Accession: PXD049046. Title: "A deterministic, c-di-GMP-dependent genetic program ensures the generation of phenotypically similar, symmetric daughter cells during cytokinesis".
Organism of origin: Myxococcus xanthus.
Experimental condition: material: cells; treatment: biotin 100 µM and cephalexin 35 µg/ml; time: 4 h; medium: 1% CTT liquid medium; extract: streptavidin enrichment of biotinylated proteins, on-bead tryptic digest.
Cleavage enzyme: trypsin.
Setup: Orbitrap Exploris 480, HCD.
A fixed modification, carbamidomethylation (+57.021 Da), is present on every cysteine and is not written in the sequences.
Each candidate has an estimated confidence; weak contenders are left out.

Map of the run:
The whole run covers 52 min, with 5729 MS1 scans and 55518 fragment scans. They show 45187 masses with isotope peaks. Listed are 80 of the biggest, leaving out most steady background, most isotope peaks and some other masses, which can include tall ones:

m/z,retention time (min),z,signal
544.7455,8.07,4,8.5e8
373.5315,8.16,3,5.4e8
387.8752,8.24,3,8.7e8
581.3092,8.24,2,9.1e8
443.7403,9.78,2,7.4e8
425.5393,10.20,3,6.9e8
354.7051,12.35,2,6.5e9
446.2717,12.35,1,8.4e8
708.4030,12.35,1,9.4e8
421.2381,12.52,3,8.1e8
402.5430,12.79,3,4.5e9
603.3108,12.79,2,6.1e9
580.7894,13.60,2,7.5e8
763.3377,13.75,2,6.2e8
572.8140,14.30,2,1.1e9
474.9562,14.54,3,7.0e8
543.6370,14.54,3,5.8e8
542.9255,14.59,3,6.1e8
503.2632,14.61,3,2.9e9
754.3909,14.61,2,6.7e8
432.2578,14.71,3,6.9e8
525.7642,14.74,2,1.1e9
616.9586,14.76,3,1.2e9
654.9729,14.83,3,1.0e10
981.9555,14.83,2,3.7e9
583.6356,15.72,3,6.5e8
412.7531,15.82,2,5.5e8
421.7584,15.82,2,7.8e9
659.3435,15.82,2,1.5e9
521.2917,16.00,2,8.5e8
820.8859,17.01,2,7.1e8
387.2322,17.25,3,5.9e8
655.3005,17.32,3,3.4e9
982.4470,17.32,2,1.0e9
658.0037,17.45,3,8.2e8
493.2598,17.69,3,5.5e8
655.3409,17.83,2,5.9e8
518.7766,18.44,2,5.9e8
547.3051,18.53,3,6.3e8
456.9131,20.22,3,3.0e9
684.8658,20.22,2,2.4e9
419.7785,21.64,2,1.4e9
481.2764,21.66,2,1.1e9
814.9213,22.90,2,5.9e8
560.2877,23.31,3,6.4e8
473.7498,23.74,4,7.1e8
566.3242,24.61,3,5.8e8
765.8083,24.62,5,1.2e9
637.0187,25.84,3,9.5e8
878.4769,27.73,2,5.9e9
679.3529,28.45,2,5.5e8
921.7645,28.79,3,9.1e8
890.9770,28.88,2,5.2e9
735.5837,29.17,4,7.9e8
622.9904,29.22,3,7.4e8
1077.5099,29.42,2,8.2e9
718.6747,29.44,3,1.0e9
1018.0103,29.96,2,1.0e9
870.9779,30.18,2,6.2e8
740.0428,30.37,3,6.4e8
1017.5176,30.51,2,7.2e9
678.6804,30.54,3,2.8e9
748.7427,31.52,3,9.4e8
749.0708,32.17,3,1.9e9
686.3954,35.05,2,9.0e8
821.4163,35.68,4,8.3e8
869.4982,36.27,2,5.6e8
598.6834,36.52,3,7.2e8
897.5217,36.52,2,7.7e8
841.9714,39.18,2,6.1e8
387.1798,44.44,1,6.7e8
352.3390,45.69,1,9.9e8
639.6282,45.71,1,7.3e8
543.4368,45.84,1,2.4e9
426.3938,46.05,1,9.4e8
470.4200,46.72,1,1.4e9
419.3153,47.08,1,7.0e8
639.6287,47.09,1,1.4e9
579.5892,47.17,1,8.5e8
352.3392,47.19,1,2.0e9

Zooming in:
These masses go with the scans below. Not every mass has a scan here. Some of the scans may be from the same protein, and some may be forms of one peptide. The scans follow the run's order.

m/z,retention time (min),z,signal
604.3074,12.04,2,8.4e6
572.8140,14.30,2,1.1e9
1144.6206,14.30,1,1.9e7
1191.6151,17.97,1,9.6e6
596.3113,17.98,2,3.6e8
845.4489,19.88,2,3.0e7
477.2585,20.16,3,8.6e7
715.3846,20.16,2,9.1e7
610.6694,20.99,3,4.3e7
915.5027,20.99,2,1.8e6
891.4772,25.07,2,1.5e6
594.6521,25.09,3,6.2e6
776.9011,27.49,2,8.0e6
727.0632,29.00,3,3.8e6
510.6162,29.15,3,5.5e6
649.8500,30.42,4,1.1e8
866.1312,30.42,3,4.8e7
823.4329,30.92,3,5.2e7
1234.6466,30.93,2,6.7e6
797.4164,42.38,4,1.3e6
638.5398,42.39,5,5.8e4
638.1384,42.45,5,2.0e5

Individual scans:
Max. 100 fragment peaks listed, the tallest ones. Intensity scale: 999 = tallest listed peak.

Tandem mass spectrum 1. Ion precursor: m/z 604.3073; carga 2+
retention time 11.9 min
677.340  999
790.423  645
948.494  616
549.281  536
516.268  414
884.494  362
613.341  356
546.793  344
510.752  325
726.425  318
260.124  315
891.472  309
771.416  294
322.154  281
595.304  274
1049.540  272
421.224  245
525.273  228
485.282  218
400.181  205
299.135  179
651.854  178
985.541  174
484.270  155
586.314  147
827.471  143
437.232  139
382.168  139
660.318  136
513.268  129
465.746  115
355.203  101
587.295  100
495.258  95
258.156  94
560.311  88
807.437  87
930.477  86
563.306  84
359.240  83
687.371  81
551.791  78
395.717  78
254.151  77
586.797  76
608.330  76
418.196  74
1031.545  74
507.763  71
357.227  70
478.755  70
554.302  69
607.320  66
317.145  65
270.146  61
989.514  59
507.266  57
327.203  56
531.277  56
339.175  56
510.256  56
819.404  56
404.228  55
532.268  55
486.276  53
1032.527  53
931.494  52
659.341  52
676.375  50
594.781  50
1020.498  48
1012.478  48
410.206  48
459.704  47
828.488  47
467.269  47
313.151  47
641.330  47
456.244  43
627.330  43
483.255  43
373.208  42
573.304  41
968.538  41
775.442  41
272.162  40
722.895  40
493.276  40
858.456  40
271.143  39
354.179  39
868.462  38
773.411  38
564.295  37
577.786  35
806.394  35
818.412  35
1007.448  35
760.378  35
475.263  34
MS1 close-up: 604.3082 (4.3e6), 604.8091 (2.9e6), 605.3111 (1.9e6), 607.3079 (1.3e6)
Identified fragments: GTL-H2O internal at 254.151, y2-CH4SO at 258.156, b3 at 260.124, GTL internal at 272.162, b4-H2O at 299.135, b4 at 317.145, y2 at 322.154, y5^2 at 339.175, y3-CH4SO at 357.227, TGTL internal at 373.208, y6^2 at 395.717, b5-H2O at 400.181, b5 at 418.196, y3 at 421.224, y7-H2O^2 at 437.232, y8-H2O^2 at 465.746, y4-CH4SO at 485.282, y9-CH4SO^2 at 493.276, b6-H2O at 513.268, y9-H2O^2 at 516.268, y9^2 at 525.273, b6 at 531.277, y4 at 549.281, y10-H2O^2 at 551.791, p-H2O^2 at 595.304, y5-CH4SO at 613.341, b7-H2O at 641.330, b7 at 659.341, y5-NH3 at 660.318, y5 at 677.340, y6-CH4SO at 726.425, y6 at 790.423, y7-CH4SO at 827.471, y8-CH4SO at 884.494, y7 at 891.472, y8-H2O at 930.477, y8 at 948.494, y9-CH4SO at 985.541, y9 at 1049.540
Candidate peptides:
1. SATGTLQQVM(ox)R | 99%
From: Uncharacterized protein (MXAN_2454, Q1D9J9)

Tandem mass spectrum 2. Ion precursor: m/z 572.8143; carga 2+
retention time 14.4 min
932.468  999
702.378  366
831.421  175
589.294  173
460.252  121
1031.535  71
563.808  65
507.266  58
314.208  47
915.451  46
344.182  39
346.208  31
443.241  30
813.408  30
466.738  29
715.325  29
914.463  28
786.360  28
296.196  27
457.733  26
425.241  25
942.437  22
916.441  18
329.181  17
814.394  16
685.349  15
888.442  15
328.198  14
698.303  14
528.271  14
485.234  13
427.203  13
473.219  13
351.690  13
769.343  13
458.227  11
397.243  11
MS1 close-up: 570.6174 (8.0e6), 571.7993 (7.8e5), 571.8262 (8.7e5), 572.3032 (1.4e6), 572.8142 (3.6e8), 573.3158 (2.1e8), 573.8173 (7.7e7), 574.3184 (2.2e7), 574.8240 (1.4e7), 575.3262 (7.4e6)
Identified fragments: b3-H2O at 296.196, b3 at 314.208, y3-H2O at 328.198, y3-NH3 at 329.181, TEL internal at 344.182, y3 at 346.208, y6^2 at 351.690, b4-H2O at 425.241, y8-H2O^2 at 457.733, y8-NH3^2 at 458.227, y4 at 460.252, y8^2 at 466.738, LENQ internal at 485.234, y9-H2O^2 at 507.266, p-H2O^2 at 563.808, y5 at 589.294, y6-NH3 at 685.349, y6 at 702.378, y7-H2O at 813.408, y7-NH3 at 814.394, y7 at 831.421, y8-H2O at 914.463, y8-NH3 at 915.451, y8 at 932.468, y9 at 1031.535
Candidate peptides:
1. LVTELENQAK | 99%
From: Uncharacterized protein (MXAN_2454, Q1D9J9)

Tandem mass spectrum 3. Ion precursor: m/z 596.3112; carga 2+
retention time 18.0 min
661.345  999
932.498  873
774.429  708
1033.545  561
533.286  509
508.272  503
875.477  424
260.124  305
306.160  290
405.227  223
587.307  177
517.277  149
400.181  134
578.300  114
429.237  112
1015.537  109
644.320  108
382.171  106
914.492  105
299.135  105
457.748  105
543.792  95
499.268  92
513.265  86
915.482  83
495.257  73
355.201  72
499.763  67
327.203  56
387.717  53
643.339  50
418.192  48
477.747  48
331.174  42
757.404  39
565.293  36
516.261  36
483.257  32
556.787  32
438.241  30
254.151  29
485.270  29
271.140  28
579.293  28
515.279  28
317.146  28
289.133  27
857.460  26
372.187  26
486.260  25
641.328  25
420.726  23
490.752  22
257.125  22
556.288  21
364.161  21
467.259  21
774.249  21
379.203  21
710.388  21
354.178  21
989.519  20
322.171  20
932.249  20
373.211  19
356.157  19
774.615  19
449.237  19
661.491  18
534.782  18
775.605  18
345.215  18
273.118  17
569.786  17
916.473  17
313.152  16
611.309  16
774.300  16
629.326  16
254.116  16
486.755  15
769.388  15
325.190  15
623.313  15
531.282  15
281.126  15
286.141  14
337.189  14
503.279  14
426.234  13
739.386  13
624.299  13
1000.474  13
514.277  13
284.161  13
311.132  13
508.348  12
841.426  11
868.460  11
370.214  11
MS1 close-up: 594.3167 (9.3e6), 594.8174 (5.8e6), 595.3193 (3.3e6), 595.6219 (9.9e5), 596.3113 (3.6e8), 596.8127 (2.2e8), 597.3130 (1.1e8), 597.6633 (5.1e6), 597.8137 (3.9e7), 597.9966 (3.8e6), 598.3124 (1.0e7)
Against scan 1, the neutral mass is about 15.99 Da lighter. Shared peaks include that scan's b3, b4, b5 and b6. Shifted by that mass, divided by the ion's charge: that scan's y2 to 306.160, y3 to 405.227, y4 to 533.286, y5 to 661.345, y5^2 to 331.174.
Identified fragments: QQ internal at 257.125, b3 at 260.124, y2-NH3 at 289.133, b4-H2O at 299.135, y2 at 306.160, b4 at 317.146, y5^2 at 331.174, y6-NH3^2 at 379.203, y6^2 at 387.717, b5-H2O at 400.181, y3 at 405.227, b5 at 418.192, y7-H2O^2 at 429.237, y7^2 at 438.241, y8-H2O^2 at 457.748, a6 at 503.279, y9-H2O^2 at 508.272, b6-H2O at 513.265, y4-H2O at 515.279, y4-NH3 at 516.261, y9^2 at 517.277, b6 at 531.282, y4 at 533.286, y10-H2O^2 at 543.792, p-H2O^2 at 587.307, b7-H2O at 641.328, y5-NH3 at 644.320, y5 at 661.345, y6-NH3 at 757.404, b8-H2O at 769.388, y6 at 774.429, y7-H2O at 857.460, b9-H2O at 868.460, y7 at 875.477, y8-H2O at 914.492, y8 at 932.498, b10-NH3 at 1000.474, y9-H2O at 1015.537, y9 at 1033.545
Candidate peptides:
1. SATGTLQQVMR | 99%
From: Uncharacterized protein (MXAN_2454, Q1D9J9)

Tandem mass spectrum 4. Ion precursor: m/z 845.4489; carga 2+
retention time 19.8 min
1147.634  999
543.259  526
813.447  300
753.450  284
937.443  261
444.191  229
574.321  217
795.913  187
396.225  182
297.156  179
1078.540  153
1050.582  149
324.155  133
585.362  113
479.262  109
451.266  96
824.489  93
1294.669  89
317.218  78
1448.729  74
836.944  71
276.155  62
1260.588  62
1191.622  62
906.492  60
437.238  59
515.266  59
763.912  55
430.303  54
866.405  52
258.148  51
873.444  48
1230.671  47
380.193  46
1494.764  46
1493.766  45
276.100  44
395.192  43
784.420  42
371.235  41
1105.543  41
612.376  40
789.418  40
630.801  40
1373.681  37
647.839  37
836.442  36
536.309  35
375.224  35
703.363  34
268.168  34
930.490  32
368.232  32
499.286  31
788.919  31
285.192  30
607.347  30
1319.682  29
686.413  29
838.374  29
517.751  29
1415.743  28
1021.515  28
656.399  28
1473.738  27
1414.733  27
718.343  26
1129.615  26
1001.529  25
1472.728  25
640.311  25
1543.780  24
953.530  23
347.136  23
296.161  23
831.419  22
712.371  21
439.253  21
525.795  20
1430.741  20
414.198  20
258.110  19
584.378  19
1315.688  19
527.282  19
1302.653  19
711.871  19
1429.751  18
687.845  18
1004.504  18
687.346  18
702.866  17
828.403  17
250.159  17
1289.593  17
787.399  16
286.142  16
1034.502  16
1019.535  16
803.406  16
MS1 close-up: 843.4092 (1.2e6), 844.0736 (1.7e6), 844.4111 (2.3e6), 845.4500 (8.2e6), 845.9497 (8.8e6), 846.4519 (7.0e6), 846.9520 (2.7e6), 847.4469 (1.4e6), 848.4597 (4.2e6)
Identified fragments: b3 at 268.168, QM(ox) internal at 276.100, PAQ internal at 297.156, y3 at 317.218, PPE internal at 324.155, AQM(ox) internal at 347.136, a4 at 368.232, PPEA internal at 395.192, b4 at 396.225, y4 at 430.303, PPEL internal at 437.238, PELV internal at 439.253, PAQM(ox) internal at 444.191, b5-CH4SO at 479.262, a5 at 515.266, y10^2 at 525.795, PPELV internal at 536.309, b5 at 543.259, y11^2 at 574.321, PPELVA internal at 607.347, b6 at 640.311, y12^2 at 647.839, y6 at 656.399, y13-H2O^2 at 702.866, y13^2 at 711.871, y13^2 M+1 at 712.371, y7 at 753.450, y15-CH4SO^2 at 763.912, y15-NH3^2 at 787.399, y15^2 at 795.913, p-CH4SO^2 at 813.447, y8 at 824.489, p-H2O^2 at 836.442, p-H2O^2 M+1 at 836.944, b8 at 866.405, b9-CH4SO at 873.444, b9 at 937.443, y9 at 953.530, b10 at 1034.502, y10 at 1050.582, y11-H2O at 1129.615, y11 at 1147.634, y12-CH4SO at 1230.671, b12 at 1260.588, y12 at 1294.669, b13 at 1373.681, y14 at 1493.766, y14 M+1 at 1494.764, b15 at 1543.780
Candidate peptides:
1. VPAQM(ox)PPEAPPELVAK | 99%
From: Uncharacterized protein (MXAN_2454, Q1D9J9)

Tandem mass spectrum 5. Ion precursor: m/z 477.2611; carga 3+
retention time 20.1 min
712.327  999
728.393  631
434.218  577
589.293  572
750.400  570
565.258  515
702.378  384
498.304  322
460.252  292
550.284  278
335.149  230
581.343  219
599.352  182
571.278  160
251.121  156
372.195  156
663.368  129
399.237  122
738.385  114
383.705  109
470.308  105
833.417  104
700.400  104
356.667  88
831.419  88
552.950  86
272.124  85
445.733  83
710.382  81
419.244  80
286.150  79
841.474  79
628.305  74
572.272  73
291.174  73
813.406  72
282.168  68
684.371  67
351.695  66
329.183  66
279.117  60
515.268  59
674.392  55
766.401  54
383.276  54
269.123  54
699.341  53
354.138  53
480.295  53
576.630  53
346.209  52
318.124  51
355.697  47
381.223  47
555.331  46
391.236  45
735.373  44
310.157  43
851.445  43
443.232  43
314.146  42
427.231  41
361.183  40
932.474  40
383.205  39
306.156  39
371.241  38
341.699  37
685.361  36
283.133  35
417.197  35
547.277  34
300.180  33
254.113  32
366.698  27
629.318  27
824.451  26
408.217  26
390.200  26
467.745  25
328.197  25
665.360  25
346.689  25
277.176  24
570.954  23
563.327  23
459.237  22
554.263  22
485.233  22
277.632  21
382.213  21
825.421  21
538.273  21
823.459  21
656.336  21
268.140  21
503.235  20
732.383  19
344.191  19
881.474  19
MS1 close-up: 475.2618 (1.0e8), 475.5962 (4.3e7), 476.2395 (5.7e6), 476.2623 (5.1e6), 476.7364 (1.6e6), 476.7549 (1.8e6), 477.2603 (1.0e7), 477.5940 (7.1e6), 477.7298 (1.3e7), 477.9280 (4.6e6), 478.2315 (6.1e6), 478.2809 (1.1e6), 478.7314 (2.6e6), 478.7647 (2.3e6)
Compared with scan 2, this peptide measures about 285.15 Da heavier. Recurring here: scan 2's y3, y4, y5, y6, y6^2, y7 and y8. Moved by the same mass: scan 2's b3 to 599.352 (b5 here).
Identified fragments: b2-H2O at 268.140, b2-NH3 at 269.123, b2 at 286.150, b5-H2O^2 at 291.174, b5^2 at 300.180, NQA internal at 314.146, y3-H2O at 328.197, y3-NH3 at 329.183, y3 at 346.209, y6^2 at 351.695, b6-H2O^2 at 355.697, a3 at 371.241, b3-H2O at 381.223, b3-NH3 at 382.213, b3 at 399.237, y4 at 460.252, a4 at 470.308, b4-H2O at 480.295, LENQ internal at 485.233, b4 at 498.304, y5-H2O at 571.278, y5-NH3 at 572.272, b5-H2O at 581.343, y5 at 589.293, b5 at 599.352, y6-H2O at 684.371, a6 at 700.400, y6 at 702.378, b6-H2O at 710.382, b6 at 728.393, y7-H2O at 813.406, b7-H2O at 823.459, b7-NH3 at 824.451, y7 at 831.419, b7 at 841.474, y8 at 932.474
Candidate peptides:
1. ERLVTELENQAK | 99%
From: Uncharacterized protein (MXAN_2454, Q1D9J9)
Apparently also in the isolation window: EIFMVCR, 2+, precursor 477.73. Ions: y2 at 335.149, b3 at 390.200, y3 at 434.218, y4 at 565.258, y5 at 712.327

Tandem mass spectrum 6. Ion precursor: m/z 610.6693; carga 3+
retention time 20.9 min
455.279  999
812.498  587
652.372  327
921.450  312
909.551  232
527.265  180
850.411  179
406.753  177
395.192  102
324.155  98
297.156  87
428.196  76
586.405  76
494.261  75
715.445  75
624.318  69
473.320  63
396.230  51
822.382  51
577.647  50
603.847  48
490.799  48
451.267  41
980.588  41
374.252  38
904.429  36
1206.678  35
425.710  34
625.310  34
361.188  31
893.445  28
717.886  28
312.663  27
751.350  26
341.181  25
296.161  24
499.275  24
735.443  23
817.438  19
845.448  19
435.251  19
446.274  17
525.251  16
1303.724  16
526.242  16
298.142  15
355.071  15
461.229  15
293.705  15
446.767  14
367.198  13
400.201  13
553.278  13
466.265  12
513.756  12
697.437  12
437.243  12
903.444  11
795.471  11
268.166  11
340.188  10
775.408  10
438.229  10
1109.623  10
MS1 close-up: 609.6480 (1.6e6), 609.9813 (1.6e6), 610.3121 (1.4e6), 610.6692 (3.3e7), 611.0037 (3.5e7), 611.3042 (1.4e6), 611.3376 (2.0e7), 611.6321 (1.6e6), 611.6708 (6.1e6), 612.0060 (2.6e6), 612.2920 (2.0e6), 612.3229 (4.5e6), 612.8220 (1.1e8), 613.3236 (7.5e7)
Identified fragments: b3 at 268.166, y5^2 at 293.705, PAQ internal at 297.156, PEA internal at 298.142, PPE internal at 324.155, PEL internal at 340.188, y3 at 374.252, PPEA internal at 395.192, y7^2 at 406.753, PAQM internal at 428.196, PPEL internal at 437.243, y8-H2O^2 at 446.274, y8-NH3^2 at 446.767, y8^2 at 455.279, y4 at 473.320, y9^2 at 490.799, PAQMP internal at 525.251, b5 at 527.265, y16^3 at 577.647, y5 at 586.405, y11^2 at 603.847, b6 at 624.318, y12^2 at 652.372, y6-H2O at 697.437, y6 at 715.445, y13^2 at 717.886, y7-NH3 at 795.471, y7 at 812.498, y15^2 at 817.438, b8 at 850.411, b9-H2O at 903.444, b9-NH3 at 904.429, y8 at 909.551, b9 at 921.450, y9 at 980.588, y10 at 1109.623, y11 at 1206.678, y12 at 1303.724
Candidate peptides:
1. VPAQMPPEAPPELVAKR | 90%
2. PVAQMPPEAPPELVAKR | 10%
The order of two neighbouring residues is in doubt.
From: Uncharacterized protein (MXAN_2454, Q1D9J9)

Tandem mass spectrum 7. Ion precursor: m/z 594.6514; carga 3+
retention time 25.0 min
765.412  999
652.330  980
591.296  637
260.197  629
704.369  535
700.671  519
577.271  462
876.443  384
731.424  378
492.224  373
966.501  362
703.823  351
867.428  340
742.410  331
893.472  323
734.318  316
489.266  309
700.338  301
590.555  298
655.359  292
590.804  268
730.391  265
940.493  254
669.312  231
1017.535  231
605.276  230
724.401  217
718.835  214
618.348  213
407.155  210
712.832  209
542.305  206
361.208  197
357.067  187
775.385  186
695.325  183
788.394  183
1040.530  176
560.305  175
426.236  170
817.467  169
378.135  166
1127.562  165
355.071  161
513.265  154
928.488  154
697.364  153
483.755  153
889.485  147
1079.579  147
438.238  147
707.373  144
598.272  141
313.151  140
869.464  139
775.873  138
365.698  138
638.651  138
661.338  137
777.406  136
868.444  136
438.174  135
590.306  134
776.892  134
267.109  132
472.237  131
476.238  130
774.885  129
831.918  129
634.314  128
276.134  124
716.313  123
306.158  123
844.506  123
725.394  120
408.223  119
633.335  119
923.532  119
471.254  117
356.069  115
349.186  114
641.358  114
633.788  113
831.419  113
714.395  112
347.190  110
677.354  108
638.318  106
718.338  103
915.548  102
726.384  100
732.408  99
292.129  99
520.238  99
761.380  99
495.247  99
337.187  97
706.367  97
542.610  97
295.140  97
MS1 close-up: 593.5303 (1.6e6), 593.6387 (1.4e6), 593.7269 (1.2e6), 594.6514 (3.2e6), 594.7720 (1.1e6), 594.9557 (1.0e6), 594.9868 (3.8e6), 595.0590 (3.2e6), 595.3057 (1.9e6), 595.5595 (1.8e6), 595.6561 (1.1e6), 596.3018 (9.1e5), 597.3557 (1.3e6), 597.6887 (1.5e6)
Identified fragments: PGAS internal at 313.151, y3 at 361.208, YQD internal at 407.155, PGASL internal at 426.236, b5-NH3 at 438.238, y4-H2O at 471.254, y4-NH3 at 472.237, y4 at 489.266, PGASLS internal at 513.265, LYQD internal at 520.238, y5-H2O at 634.314, y5 at 652.330, b8-H2O at 724.401, b8 at 742.410, y6 at 765.412, y7-NH3 at 876.443, b9 at 889.485, y7 at 893.472, b10 at 1017.535, y9 at 1127.562
Candidate peptides:
1. TKPGASLSFQLYQDVK | 99%
From: Uncharacterized protein (MXAN_2454, Q1D9J9)

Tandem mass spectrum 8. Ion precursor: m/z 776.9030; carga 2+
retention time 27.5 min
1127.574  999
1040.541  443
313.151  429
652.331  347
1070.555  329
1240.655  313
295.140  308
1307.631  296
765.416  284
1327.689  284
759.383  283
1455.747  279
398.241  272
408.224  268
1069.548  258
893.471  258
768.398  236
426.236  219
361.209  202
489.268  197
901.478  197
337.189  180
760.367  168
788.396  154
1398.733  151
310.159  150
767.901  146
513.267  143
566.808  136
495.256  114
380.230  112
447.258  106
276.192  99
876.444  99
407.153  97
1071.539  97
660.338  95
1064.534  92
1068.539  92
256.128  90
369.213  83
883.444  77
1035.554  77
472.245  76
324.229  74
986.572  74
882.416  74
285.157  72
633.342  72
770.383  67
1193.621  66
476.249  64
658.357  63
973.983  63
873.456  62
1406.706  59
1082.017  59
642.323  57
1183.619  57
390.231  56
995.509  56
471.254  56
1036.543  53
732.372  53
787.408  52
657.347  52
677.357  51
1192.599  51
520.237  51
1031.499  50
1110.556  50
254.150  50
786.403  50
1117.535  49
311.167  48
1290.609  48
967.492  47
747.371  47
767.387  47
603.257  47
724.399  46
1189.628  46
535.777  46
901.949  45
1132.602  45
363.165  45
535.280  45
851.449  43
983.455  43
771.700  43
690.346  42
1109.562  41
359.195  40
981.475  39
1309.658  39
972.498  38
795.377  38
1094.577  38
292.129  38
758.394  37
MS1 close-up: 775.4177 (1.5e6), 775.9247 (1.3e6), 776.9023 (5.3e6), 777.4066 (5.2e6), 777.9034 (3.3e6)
Against scan 7, the neutral mass is about 229.14 Da lighter. Recurring here: that scan's y3, y4, y5, y6, y7 and y9. Moved by the same mass: that scan's b8 to 513.267 (b6 here), b9 to 660.338 (b7 here), b10 to 788.396 (b8 here).
Identified fragments: a4 at 285.157, YQ internal at 292.129, b4-H2O at 295.140, b4 at 313.151, ASLS internal at 359.195, y3 at 361.209, SFQ internal at 363.165, a5 at 398.241, YQD internal at 407.153, b5-H2O at 408.224, b5 at 426.236, y4-H2O at 471.254, y4-NH3 at 472.245, LSFQ internal at 476.249, y4 at 489.268, b6-H2O at 495.256, b6 at 513.267, LYQD internal at 520.237, b7-H2O at 642.323, y5 at 652.331, b7 at 660.338, y6 at 765.416, p-H2O^2 at 767.901, p-NH3^2 at 768.398, b8-H2O at 770.383, b8 at 788.396, y7-NH3 at 876.444, y7 at 893.471, b9 at 901.478, a10 at 1036.543, y8 at 1040.541, b10 at 1064.534, y9-H2O at 1109.562, y9-NH3 at 1110.556, y9 at 1127.574, b11 at 1192.599, y10 at 1240.655, b12-NH3 at 1290.609, b12 at 1307.631, y11 at 1327.689, y12 at 1398.733, b13 at 1406.706, y13 at 1455.747
Candidate peptides:
1. PGASLSFQLYQDVK | 99%
From: Uncharacterized protein (MXAN_2454, Q1D9J9)

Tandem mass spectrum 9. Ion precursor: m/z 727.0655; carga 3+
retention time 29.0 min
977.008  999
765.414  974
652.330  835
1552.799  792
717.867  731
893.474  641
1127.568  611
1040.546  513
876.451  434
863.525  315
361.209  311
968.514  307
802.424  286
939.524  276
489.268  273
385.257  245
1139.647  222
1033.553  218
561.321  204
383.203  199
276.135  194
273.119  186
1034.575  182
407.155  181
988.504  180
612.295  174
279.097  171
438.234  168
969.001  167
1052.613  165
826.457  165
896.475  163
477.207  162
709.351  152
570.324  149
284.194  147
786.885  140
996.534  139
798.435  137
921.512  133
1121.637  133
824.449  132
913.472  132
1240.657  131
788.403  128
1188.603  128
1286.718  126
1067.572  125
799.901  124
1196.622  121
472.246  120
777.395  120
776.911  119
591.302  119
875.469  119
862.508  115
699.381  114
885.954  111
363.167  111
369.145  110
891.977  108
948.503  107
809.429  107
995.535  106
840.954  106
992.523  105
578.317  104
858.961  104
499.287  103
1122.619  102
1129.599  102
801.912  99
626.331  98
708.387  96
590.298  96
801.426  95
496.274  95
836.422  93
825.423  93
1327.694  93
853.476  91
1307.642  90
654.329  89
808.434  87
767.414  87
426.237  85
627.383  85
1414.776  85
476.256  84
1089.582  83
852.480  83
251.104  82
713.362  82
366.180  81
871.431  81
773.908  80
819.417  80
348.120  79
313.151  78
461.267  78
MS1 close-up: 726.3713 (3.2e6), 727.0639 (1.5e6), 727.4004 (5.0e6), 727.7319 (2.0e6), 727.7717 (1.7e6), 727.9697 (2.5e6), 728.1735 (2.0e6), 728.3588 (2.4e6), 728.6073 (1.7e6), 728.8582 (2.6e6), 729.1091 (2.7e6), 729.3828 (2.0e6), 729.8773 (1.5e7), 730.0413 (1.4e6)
Compared with scan 7, this peptide measures about 397.24 Da heavier. Shared peaks include that scan's y3, y4, y5, y6, y7 and y9. Moved by the same mass: that scan's b8 to 1139.647 (b12 here), b9 to 1286.718 (b13 here), b10 to 1414.776 (b14 here).
Identified fragments: GNT internal at 273.119, FQ internal at 276.135, b3 at 284.194, PGAS internal at 313.151, y3 at 361.209, SFQ internal at 363.167, YQD internal at 407.155, PGASL internal at 426.237, y7-H2O^2 at 438.234, b10-H2O^2 at 461.267, y4-NH3 at 472.246, y4 at 489.268, b5 at 499.287, b12-H2O^2 at 561.321, b12^2 at 570.324, b6 at 627.383, y5 at 652.330, b14-NH3^2 at 699.381, y6 at 765.414, y14^2 at 776.911, y15^2 at 840.954, y7-H2O at 875.469, y7-NH3 at 876.451, y7 at 893.474, b10-H2O at 921.512, b10 at 939.524, y17^2 at 948.503, y18^2 at 977.008, y19^2 at 1033.553, y8 at 1040.546, b11 at 1052.613, b12-H2O at 1121.637, b12-NH3 at 1122.619, y9 at 1127.568, b12 at 1139.647, y10 at 1240.657, b13 at 1286.718, y11 at 1327.694, b14 at 1414.776, y14 at 1552.799
Candidate peptides:
1. LLGNTKPGASLSFQLYQDVK | 99%
From: Uncharacterized protein (MXAN_2454, Q1D9J9)

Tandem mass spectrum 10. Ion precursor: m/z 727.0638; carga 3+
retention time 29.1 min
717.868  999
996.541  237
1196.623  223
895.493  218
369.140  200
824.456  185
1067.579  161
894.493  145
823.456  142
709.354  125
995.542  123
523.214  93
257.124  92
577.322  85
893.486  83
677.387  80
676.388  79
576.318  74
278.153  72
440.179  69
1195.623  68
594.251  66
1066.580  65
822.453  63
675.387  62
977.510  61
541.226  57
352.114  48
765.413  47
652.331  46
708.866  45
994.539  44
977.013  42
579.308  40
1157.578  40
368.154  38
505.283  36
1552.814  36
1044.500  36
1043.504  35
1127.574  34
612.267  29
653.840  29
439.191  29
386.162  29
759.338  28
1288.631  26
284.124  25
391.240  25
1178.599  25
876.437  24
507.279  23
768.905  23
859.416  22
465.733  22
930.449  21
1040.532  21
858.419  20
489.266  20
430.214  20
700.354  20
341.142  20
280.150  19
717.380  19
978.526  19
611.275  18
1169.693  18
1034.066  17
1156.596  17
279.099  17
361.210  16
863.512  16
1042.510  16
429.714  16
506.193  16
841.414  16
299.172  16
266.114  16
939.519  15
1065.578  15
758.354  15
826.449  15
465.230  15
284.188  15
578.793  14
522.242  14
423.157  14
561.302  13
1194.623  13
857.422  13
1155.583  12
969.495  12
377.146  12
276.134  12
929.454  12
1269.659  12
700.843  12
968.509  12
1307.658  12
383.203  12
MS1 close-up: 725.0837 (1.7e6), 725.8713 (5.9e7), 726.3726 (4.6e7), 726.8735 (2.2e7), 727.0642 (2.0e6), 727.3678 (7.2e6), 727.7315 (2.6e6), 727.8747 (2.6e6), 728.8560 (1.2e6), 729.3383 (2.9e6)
Same precursor as scan 9 and at about the same time. Recurring here: that scan's y4, y5, y6, y7, y8, y9, y14 and y18^2.
Identified fragments: y3 at 361.210, y6^2 at 383.203, y4 at 489.266, y5 at 652.331, y6 at 765.413, y7-NH3 at 876.437, y7 at 893.486, b10 at 939.519, y18-NH3^2 at 968.509, y18^2 at 977.013, y18^2 M+1 at 977.510, y8 at 1040.532, y9 at 1127.574, b13-NH3 at 1269.659, y14 at 1552.814
Candidate peptides:
1. LLGNTKPGASLSFQLYQDVK | 90%
From: Uncharacterized protein (MXAN_2454, Q1D9J9)

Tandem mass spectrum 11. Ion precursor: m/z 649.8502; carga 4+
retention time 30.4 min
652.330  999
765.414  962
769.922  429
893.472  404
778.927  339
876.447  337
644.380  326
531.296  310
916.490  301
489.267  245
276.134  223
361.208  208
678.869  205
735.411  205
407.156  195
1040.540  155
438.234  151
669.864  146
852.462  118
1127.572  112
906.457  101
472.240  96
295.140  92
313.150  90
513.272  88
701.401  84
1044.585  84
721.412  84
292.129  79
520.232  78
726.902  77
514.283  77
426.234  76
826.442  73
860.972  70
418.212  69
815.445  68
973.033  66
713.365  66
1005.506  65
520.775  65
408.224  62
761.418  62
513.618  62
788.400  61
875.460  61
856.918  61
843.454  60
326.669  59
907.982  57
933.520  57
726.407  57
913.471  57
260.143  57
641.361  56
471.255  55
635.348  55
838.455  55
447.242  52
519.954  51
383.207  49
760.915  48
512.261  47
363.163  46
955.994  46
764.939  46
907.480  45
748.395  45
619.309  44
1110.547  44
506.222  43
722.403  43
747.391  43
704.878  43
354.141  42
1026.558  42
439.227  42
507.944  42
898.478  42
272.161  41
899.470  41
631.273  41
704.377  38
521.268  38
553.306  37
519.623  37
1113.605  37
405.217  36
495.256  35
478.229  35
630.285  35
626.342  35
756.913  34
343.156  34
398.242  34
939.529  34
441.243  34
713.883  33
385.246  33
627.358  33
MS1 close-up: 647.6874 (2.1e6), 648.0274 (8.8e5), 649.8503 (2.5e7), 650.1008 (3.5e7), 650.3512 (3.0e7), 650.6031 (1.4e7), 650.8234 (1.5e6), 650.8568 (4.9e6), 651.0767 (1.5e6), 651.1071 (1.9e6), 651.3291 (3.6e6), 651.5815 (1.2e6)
Relative to scan 9, this peptide measures about 417.20 Da heavier. Shared peaks include scan 9's y3, y4, y5, y6, y7, y8 and y9. Moved by the same mass, divided by the ion's charge: scan 9's b3 to 701.401 (b7 here), b5 to 916.490 (b9 here), b6 to 1044.585 (b10 here), b12^2 to 778.927 (b16^2 here).
Identified fragments: b2 at 260.143, SAL internal at 272.161, FQ internal at 276.134, YQ internal at 292.129, PGAS internal at 313.150, y5^2 at 326.669, y3 at 361.208, SFQ internal at 363.163, y6^2 at 383.207, SALL internal at 385.246, LLGN internal at 398.242, YQD internal at 407.156, b8^2 at 408.224, b4 at 418.212, PGASL internal at 426.234, y7-H2O^2 at 438.234, NTKP internal at 441.243, y7^2 at 447.242, y4-H2O at 471.255, y4-NH3 at 472.240, y4 at 489.267, YQDV internal at 506.222, y8-NH3^2 at 512.261, b10-NH3^2 at 514.283, b16^3 at 519.623, b16^3 M+1 at 519.954, y8^2 at 520.775, b5 at 531.296, b13-H2O^2 at 626.342, b6-NH3 at 627.358, b13^2 at 635.348, b6 at 644.380, y5 at 652.330, b14-H2O^2 at 669.864, b14^2 at 678.869, b7 at 701.401, b15-H2O^2 at 726.407, b15-NH3^2 at 726.902, b15^2 at 735.411, y6-NH3 at 748.395, y6 at 765.414, b16-H2O^2 at 769.922, b16^2 at 778.927, b8 at 815.445, b17-H2O^2 at 843.454, b17^2 at 852.462, y7-H2O at 875.460, y7-NH3 at 876.447, y7 at 893.472, b9-H2O at 898.478, b9-NH3 at 899.470, b18-H2O^2 at 907.480, b18-NH3^2 at 907.982, b9 at 916.490, b19^2 at 973.033, y8 at 1040.540, b10 at 1044.585, y9-NH3 at 1110.547, y9 at 1127.572
Candidate peptides:
1. KMSALLGNTKPGASLSFQLYQDVK | 99%
From: Uncharacterized protein (MXAN_2454, Q1D9J9)

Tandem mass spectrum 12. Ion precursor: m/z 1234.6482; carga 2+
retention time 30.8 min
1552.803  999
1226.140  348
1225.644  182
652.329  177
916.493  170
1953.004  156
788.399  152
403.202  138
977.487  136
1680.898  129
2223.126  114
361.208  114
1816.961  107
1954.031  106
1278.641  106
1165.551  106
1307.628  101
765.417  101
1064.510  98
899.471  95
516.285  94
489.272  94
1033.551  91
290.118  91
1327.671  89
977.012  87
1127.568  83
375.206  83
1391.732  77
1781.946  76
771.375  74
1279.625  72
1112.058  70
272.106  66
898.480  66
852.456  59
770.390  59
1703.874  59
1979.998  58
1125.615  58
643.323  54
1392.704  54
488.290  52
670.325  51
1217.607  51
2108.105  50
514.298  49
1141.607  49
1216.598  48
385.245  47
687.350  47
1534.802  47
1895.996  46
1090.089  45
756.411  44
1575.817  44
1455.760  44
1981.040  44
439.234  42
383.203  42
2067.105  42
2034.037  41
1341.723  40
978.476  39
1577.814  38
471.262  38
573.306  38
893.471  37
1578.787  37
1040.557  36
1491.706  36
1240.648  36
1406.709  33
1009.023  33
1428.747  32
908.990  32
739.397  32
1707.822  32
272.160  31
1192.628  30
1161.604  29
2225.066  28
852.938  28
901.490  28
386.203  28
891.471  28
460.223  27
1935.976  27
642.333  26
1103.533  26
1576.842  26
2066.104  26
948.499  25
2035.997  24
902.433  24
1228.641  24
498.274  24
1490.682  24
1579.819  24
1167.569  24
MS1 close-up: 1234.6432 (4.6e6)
Against scan 11, this peptide measures about 128.09 Da lighter. Recurring here: that scan's y3, y4, y5, y6, y7, y8 and y9. Moved by the same mass: that scan's b4 to 290.118 (b3 here), b5 to 403.202 (b4 here), b6 to 516.285 (b5 here), b7 to 573.306 (b6 here), b8 to 687.350 (b7 here).
Identified fragments: b3-H2O at 272.106, SAL internal at 272.160, b3 at 290.118, y3 at 361.208, a4 at 375.206, SALL internal at 385.245, LGNT internal at 386.203, b4 at 403.202, y4-H2O at 471.262, a5 at 488.290, y4 at 489.272, b5-H2O at 498.274, b5 at 516.285, b6 at 573.306, y5 at 652.329, b7-NH3 at 670.325, b7 at 687.350, y6 at 765.417, b8-H2O at 770.390, b8-NH3 at 771.375, b8 at 788.399, b17^2 at 852.456, y16^2 at 891.471, y7 at 893.471, b9-H2O at 898.480, b9-NH3 at 899.471, b18^2 at 908.990, b9 at 916.493, y17^2 at 948.499, y18^2 at 977.012, y19^2 at 1033.551, y8 at 1040.557, y20^2 at 1090.089, b21-NH3^2 at 1103.533, b21^2 at 1112.058, y21^2 at 1125.615, y9 at 1127.568, b12 at 1141.607, b22^2 at 1161.604, p-H2O^2 at 1225.644, p-NH3^2 at 1226.140, b13 at 1228.641, y10 at 1240.648, y11 at 1327.671, b14 at 1341.723, b15 at 1428.747, y13 at 1455.760, y14-H2O at 1534.802, y14 at 1552.803, b16 at 1575.817, y15 at 1680.898, b17 at 1703.874, y16 at 1781.946, b18 at 1816.961, y17 at 1895.996, y18-NH3 at 1935.976, y18 at 1953.004, b19 at 1979.998, y19 at 2066.104, y19 M+1 at 2067.105, b20 at 2108.105, b21 at 2223.126
Candidate peptides:
1. MSALLGNTKPGASLSFQLYQDVK | 99%
From: Uncharacterized protein (MXAN_2454, Q1D9J9)

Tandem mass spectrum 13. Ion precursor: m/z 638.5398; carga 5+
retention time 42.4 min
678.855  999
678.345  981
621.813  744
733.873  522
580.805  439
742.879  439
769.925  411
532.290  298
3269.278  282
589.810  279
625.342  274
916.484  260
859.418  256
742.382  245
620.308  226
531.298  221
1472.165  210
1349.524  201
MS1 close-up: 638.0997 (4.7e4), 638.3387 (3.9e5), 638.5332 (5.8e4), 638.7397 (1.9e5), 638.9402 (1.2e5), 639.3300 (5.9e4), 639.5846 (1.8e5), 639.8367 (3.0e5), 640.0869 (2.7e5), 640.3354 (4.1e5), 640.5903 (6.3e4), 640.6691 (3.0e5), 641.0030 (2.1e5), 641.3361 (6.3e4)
Identified fragments: b5 at 531.298, y10^2 at 621.813, y11^2 at 678.345, b14^2 at 678.855, y12-NH3^2 at 733.873, y12^2 at 742.382, y12^2 M+1 at 742.879, b16-H2O^2 at 769.925, y14^2 at 859.418, b9 at 916.484
Candidate peptides:
1. KMSALLGNTKPGASLSFQLYQDVKDAFTR with an M+2 precursor | 90%
From: Uncharacterized protein (MXAN_2454, Q1D9J9)

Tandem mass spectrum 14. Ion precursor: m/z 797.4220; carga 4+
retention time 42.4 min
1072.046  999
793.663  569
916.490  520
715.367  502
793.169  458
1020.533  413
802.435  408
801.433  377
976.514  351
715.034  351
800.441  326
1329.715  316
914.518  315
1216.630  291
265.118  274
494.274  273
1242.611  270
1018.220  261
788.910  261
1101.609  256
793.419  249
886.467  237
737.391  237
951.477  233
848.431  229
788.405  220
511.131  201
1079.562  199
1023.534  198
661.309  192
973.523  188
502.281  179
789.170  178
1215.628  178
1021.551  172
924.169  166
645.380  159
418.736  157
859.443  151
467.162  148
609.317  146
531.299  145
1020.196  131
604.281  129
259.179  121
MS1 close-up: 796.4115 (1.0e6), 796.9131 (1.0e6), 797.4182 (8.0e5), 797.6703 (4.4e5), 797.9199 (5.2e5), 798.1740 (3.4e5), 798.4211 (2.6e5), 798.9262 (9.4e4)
Relative to scan 11, the neutral mass is about 590.29 Da heavier. The peaks in common include scan 11's b5 and b9. Shifted by that mass: that scan's y3 to 951.477 (y8 here), y4 to 1079.562 (y9 here), y5 to 1242.611 (y10 here).
Identified fragments: y7^2 at 418.736, y4 at 494.274, b5 at 531.299, y19^3 at 715.034, y19^3 M+1 at 715.367, y6 at 737.391, p-NH3^4 at 793.169, p-NH3^4 M+1 at 793.419, p-NH3^4 M+2 at 793.663, y23^3 at 848.431, y14^2 at 859.443, b9 at 916.490, y8 at 951.477, y27^3 at 976.514, y28^3 at 1020.196, y28^3 M+1 at 1020.533, y18^2 at 1023.534, y19^2 at 1072.046, y9 at 1079.562, b23-H2O^2 at 1216.630, y10 at 1242.611
Candidate peptides:
1. KMSALLGNTKPGASLSFQLYQDVKDAFTR | 99%
From: Uncharacterized protein (MXAN_2454, Q1D9J9)

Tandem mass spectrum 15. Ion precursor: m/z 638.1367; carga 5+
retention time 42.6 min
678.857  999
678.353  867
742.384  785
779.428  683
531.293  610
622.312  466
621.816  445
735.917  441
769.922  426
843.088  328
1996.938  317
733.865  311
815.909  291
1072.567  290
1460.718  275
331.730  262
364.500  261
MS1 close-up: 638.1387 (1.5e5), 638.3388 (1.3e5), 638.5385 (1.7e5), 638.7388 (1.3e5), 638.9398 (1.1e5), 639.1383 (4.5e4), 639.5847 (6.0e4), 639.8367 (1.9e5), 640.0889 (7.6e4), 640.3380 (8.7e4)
Relative to scan 11, this peptide measures about 590.28 Da heavier. The peaks in common include that scan's b5 and b14^2. Shifted by that mass, divided by the ion's charge: scan 11's y5^2 to 621.816 (y10^2 here), y6^2 to 678.353 (y11^2 here), y7^2 to 742.384 (y12^2 here), y8^2 to 815.909 (y13^2 here).
Identified fragments: b5 at 531.293, y10^2 at 621.816, y10^2 M+1 at 622.312, y11^2 at 678.353, b14^2 at 678.857, y12-NH3^2 at 733.865, y12^2 at 742.384, b16-H2O^2 at 769.922, y13^2 at 815.909
Candidate peptides:
1. KMSALLGNTKPGASLSFQLYQDVKDAFTR | 60%
From: Uncharacterized protein (MXAN_2454, Q1D9J9), if the peptide is right

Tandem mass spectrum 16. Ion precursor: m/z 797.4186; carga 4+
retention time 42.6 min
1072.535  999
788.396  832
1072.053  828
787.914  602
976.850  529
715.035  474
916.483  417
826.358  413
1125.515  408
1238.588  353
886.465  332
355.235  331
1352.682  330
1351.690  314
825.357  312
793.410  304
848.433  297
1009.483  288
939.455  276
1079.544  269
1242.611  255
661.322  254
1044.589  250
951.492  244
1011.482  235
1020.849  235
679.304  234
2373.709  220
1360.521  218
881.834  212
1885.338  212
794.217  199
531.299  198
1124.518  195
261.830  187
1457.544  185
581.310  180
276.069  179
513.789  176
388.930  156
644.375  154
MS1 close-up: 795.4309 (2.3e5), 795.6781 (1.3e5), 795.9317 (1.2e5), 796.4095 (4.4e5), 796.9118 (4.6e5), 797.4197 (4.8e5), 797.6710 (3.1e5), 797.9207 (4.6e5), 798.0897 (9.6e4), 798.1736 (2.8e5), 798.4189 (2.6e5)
The same precursor as scan 14 and at about the same time. Shared peaks include scan 14's b5, b9, y8, y9, y10, y19^2, y19^3 and y23^3.
Identified fragments: ALLG internal at 355.235, b10-H2O^2 at 513.789, b5 at 531.299, b6 at 644.375, y19^3 at 715.035, y23^3 at 848.433, b9 at 916.483, y8 at 951.492, b10 at 1044.589, y19^2 at 1072.053, y9 at 1079.544, y10 at 1242.611
Candidate peptides:
1. KMSALLGNTKPGASLSFQLYQDVKDAFTR | 90%
From: Uncharacterized protein (MXAN_2454, Q1D9J9)

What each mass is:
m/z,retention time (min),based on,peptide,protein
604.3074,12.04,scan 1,SATGTLQQVM(ox)R,Uncharacterized protein (Q1D9J9)
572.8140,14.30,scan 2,LVTELENQAK,Uncharacterized protein (Q1D9J9)
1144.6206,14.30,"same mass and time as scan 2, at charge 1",LVTELENQAK,Uncharacterized protein (Q1D9J9)
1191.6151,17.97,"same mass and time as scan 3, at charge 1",SATGTLQQVMR,Uncharacterized protein (Q1D9J9)
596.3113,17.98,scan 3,SATGTLQQVMR,Uncharacterized protein (Q1D9J9)
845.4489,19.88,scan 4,VPAQM(ox)PPEAPPELVAK,Uncharacterized protein (Q1D9J9)
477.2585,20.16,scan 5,ERLVTELENQAK,Uncharacterized protein (Q1D9J9)
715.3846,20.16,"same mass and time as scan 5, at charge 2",ERLVTELENQAK,Uncharacterized protein (Q1D9J9)
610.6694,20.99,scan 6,VPAQMPPEAPPELVAKR,Uncharacterized protein (Q1D9J9)
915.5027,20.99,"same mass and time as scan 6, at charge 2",VPAQMPPEAPPELVAKR,Uncharacterized protein (Q1D9J9)
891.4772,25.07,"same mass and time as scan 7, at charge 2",TKPGASLSFQLYQDVK,Uncharacterized protein (Q1D9J9)
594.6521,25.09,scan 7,TKPGASLSFQLYQDVK,Uncharacterized protein (Q1D9J9)
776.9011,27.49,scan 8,PGASLSFQLYQDVK,Uncharacterized protein (Q1D9J9)
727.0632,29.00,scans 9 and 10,LLGNTKPGASLSFQLYQDVK,Uncharacterized protein (Q1D9J9)
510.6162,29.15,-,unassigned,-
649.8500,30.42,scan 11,KMSALLGNTKPGASLSFQLYQDVK,Uncharacterized protein (Q1D9J9)
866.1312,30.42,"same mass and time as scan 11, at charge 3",KMSALLGNTKPGASLSFQLYQDVK,Uncharacterized protein (Q1D9J9)
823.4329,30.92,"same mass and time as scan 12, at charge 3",MSALLGNTKPGASLSFQLYQDVK,Uncharacterized protein (Q1D9J9)
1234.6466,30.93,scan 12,MSALLGNTKPGASLSFQLYQDVK,Uncharacterized protein (Q1D9J9)
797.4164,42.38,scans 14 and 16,KMSALLGNTKPGASLSFQLYQDVKDAFTR,Uncharacterized protein (Q1D9J9)
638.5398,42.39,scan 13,KMSALLGNTKPGASLSFQLYQDVKDAFTR with an M+2 precursor,Uncharacterized protein (Q1D9J9)
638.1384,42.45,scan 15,KMSALLGNTKPGASLSFQLYQDVKDAFTR (uncertain),"Uncharacterized protein (Q1D9J9), if the peptide is right"

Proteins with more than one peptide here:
- Scans 1, 2, 3, 4, 5, 6, 7, 8, 9, 10, 11, 12, 13, 14 and 16: 11 peptides of Uncharacterized protein (MXAN_2454, Q1D9J9). These scans cover residues 10-78 of its 193 residues. Scan 15 may belong here too.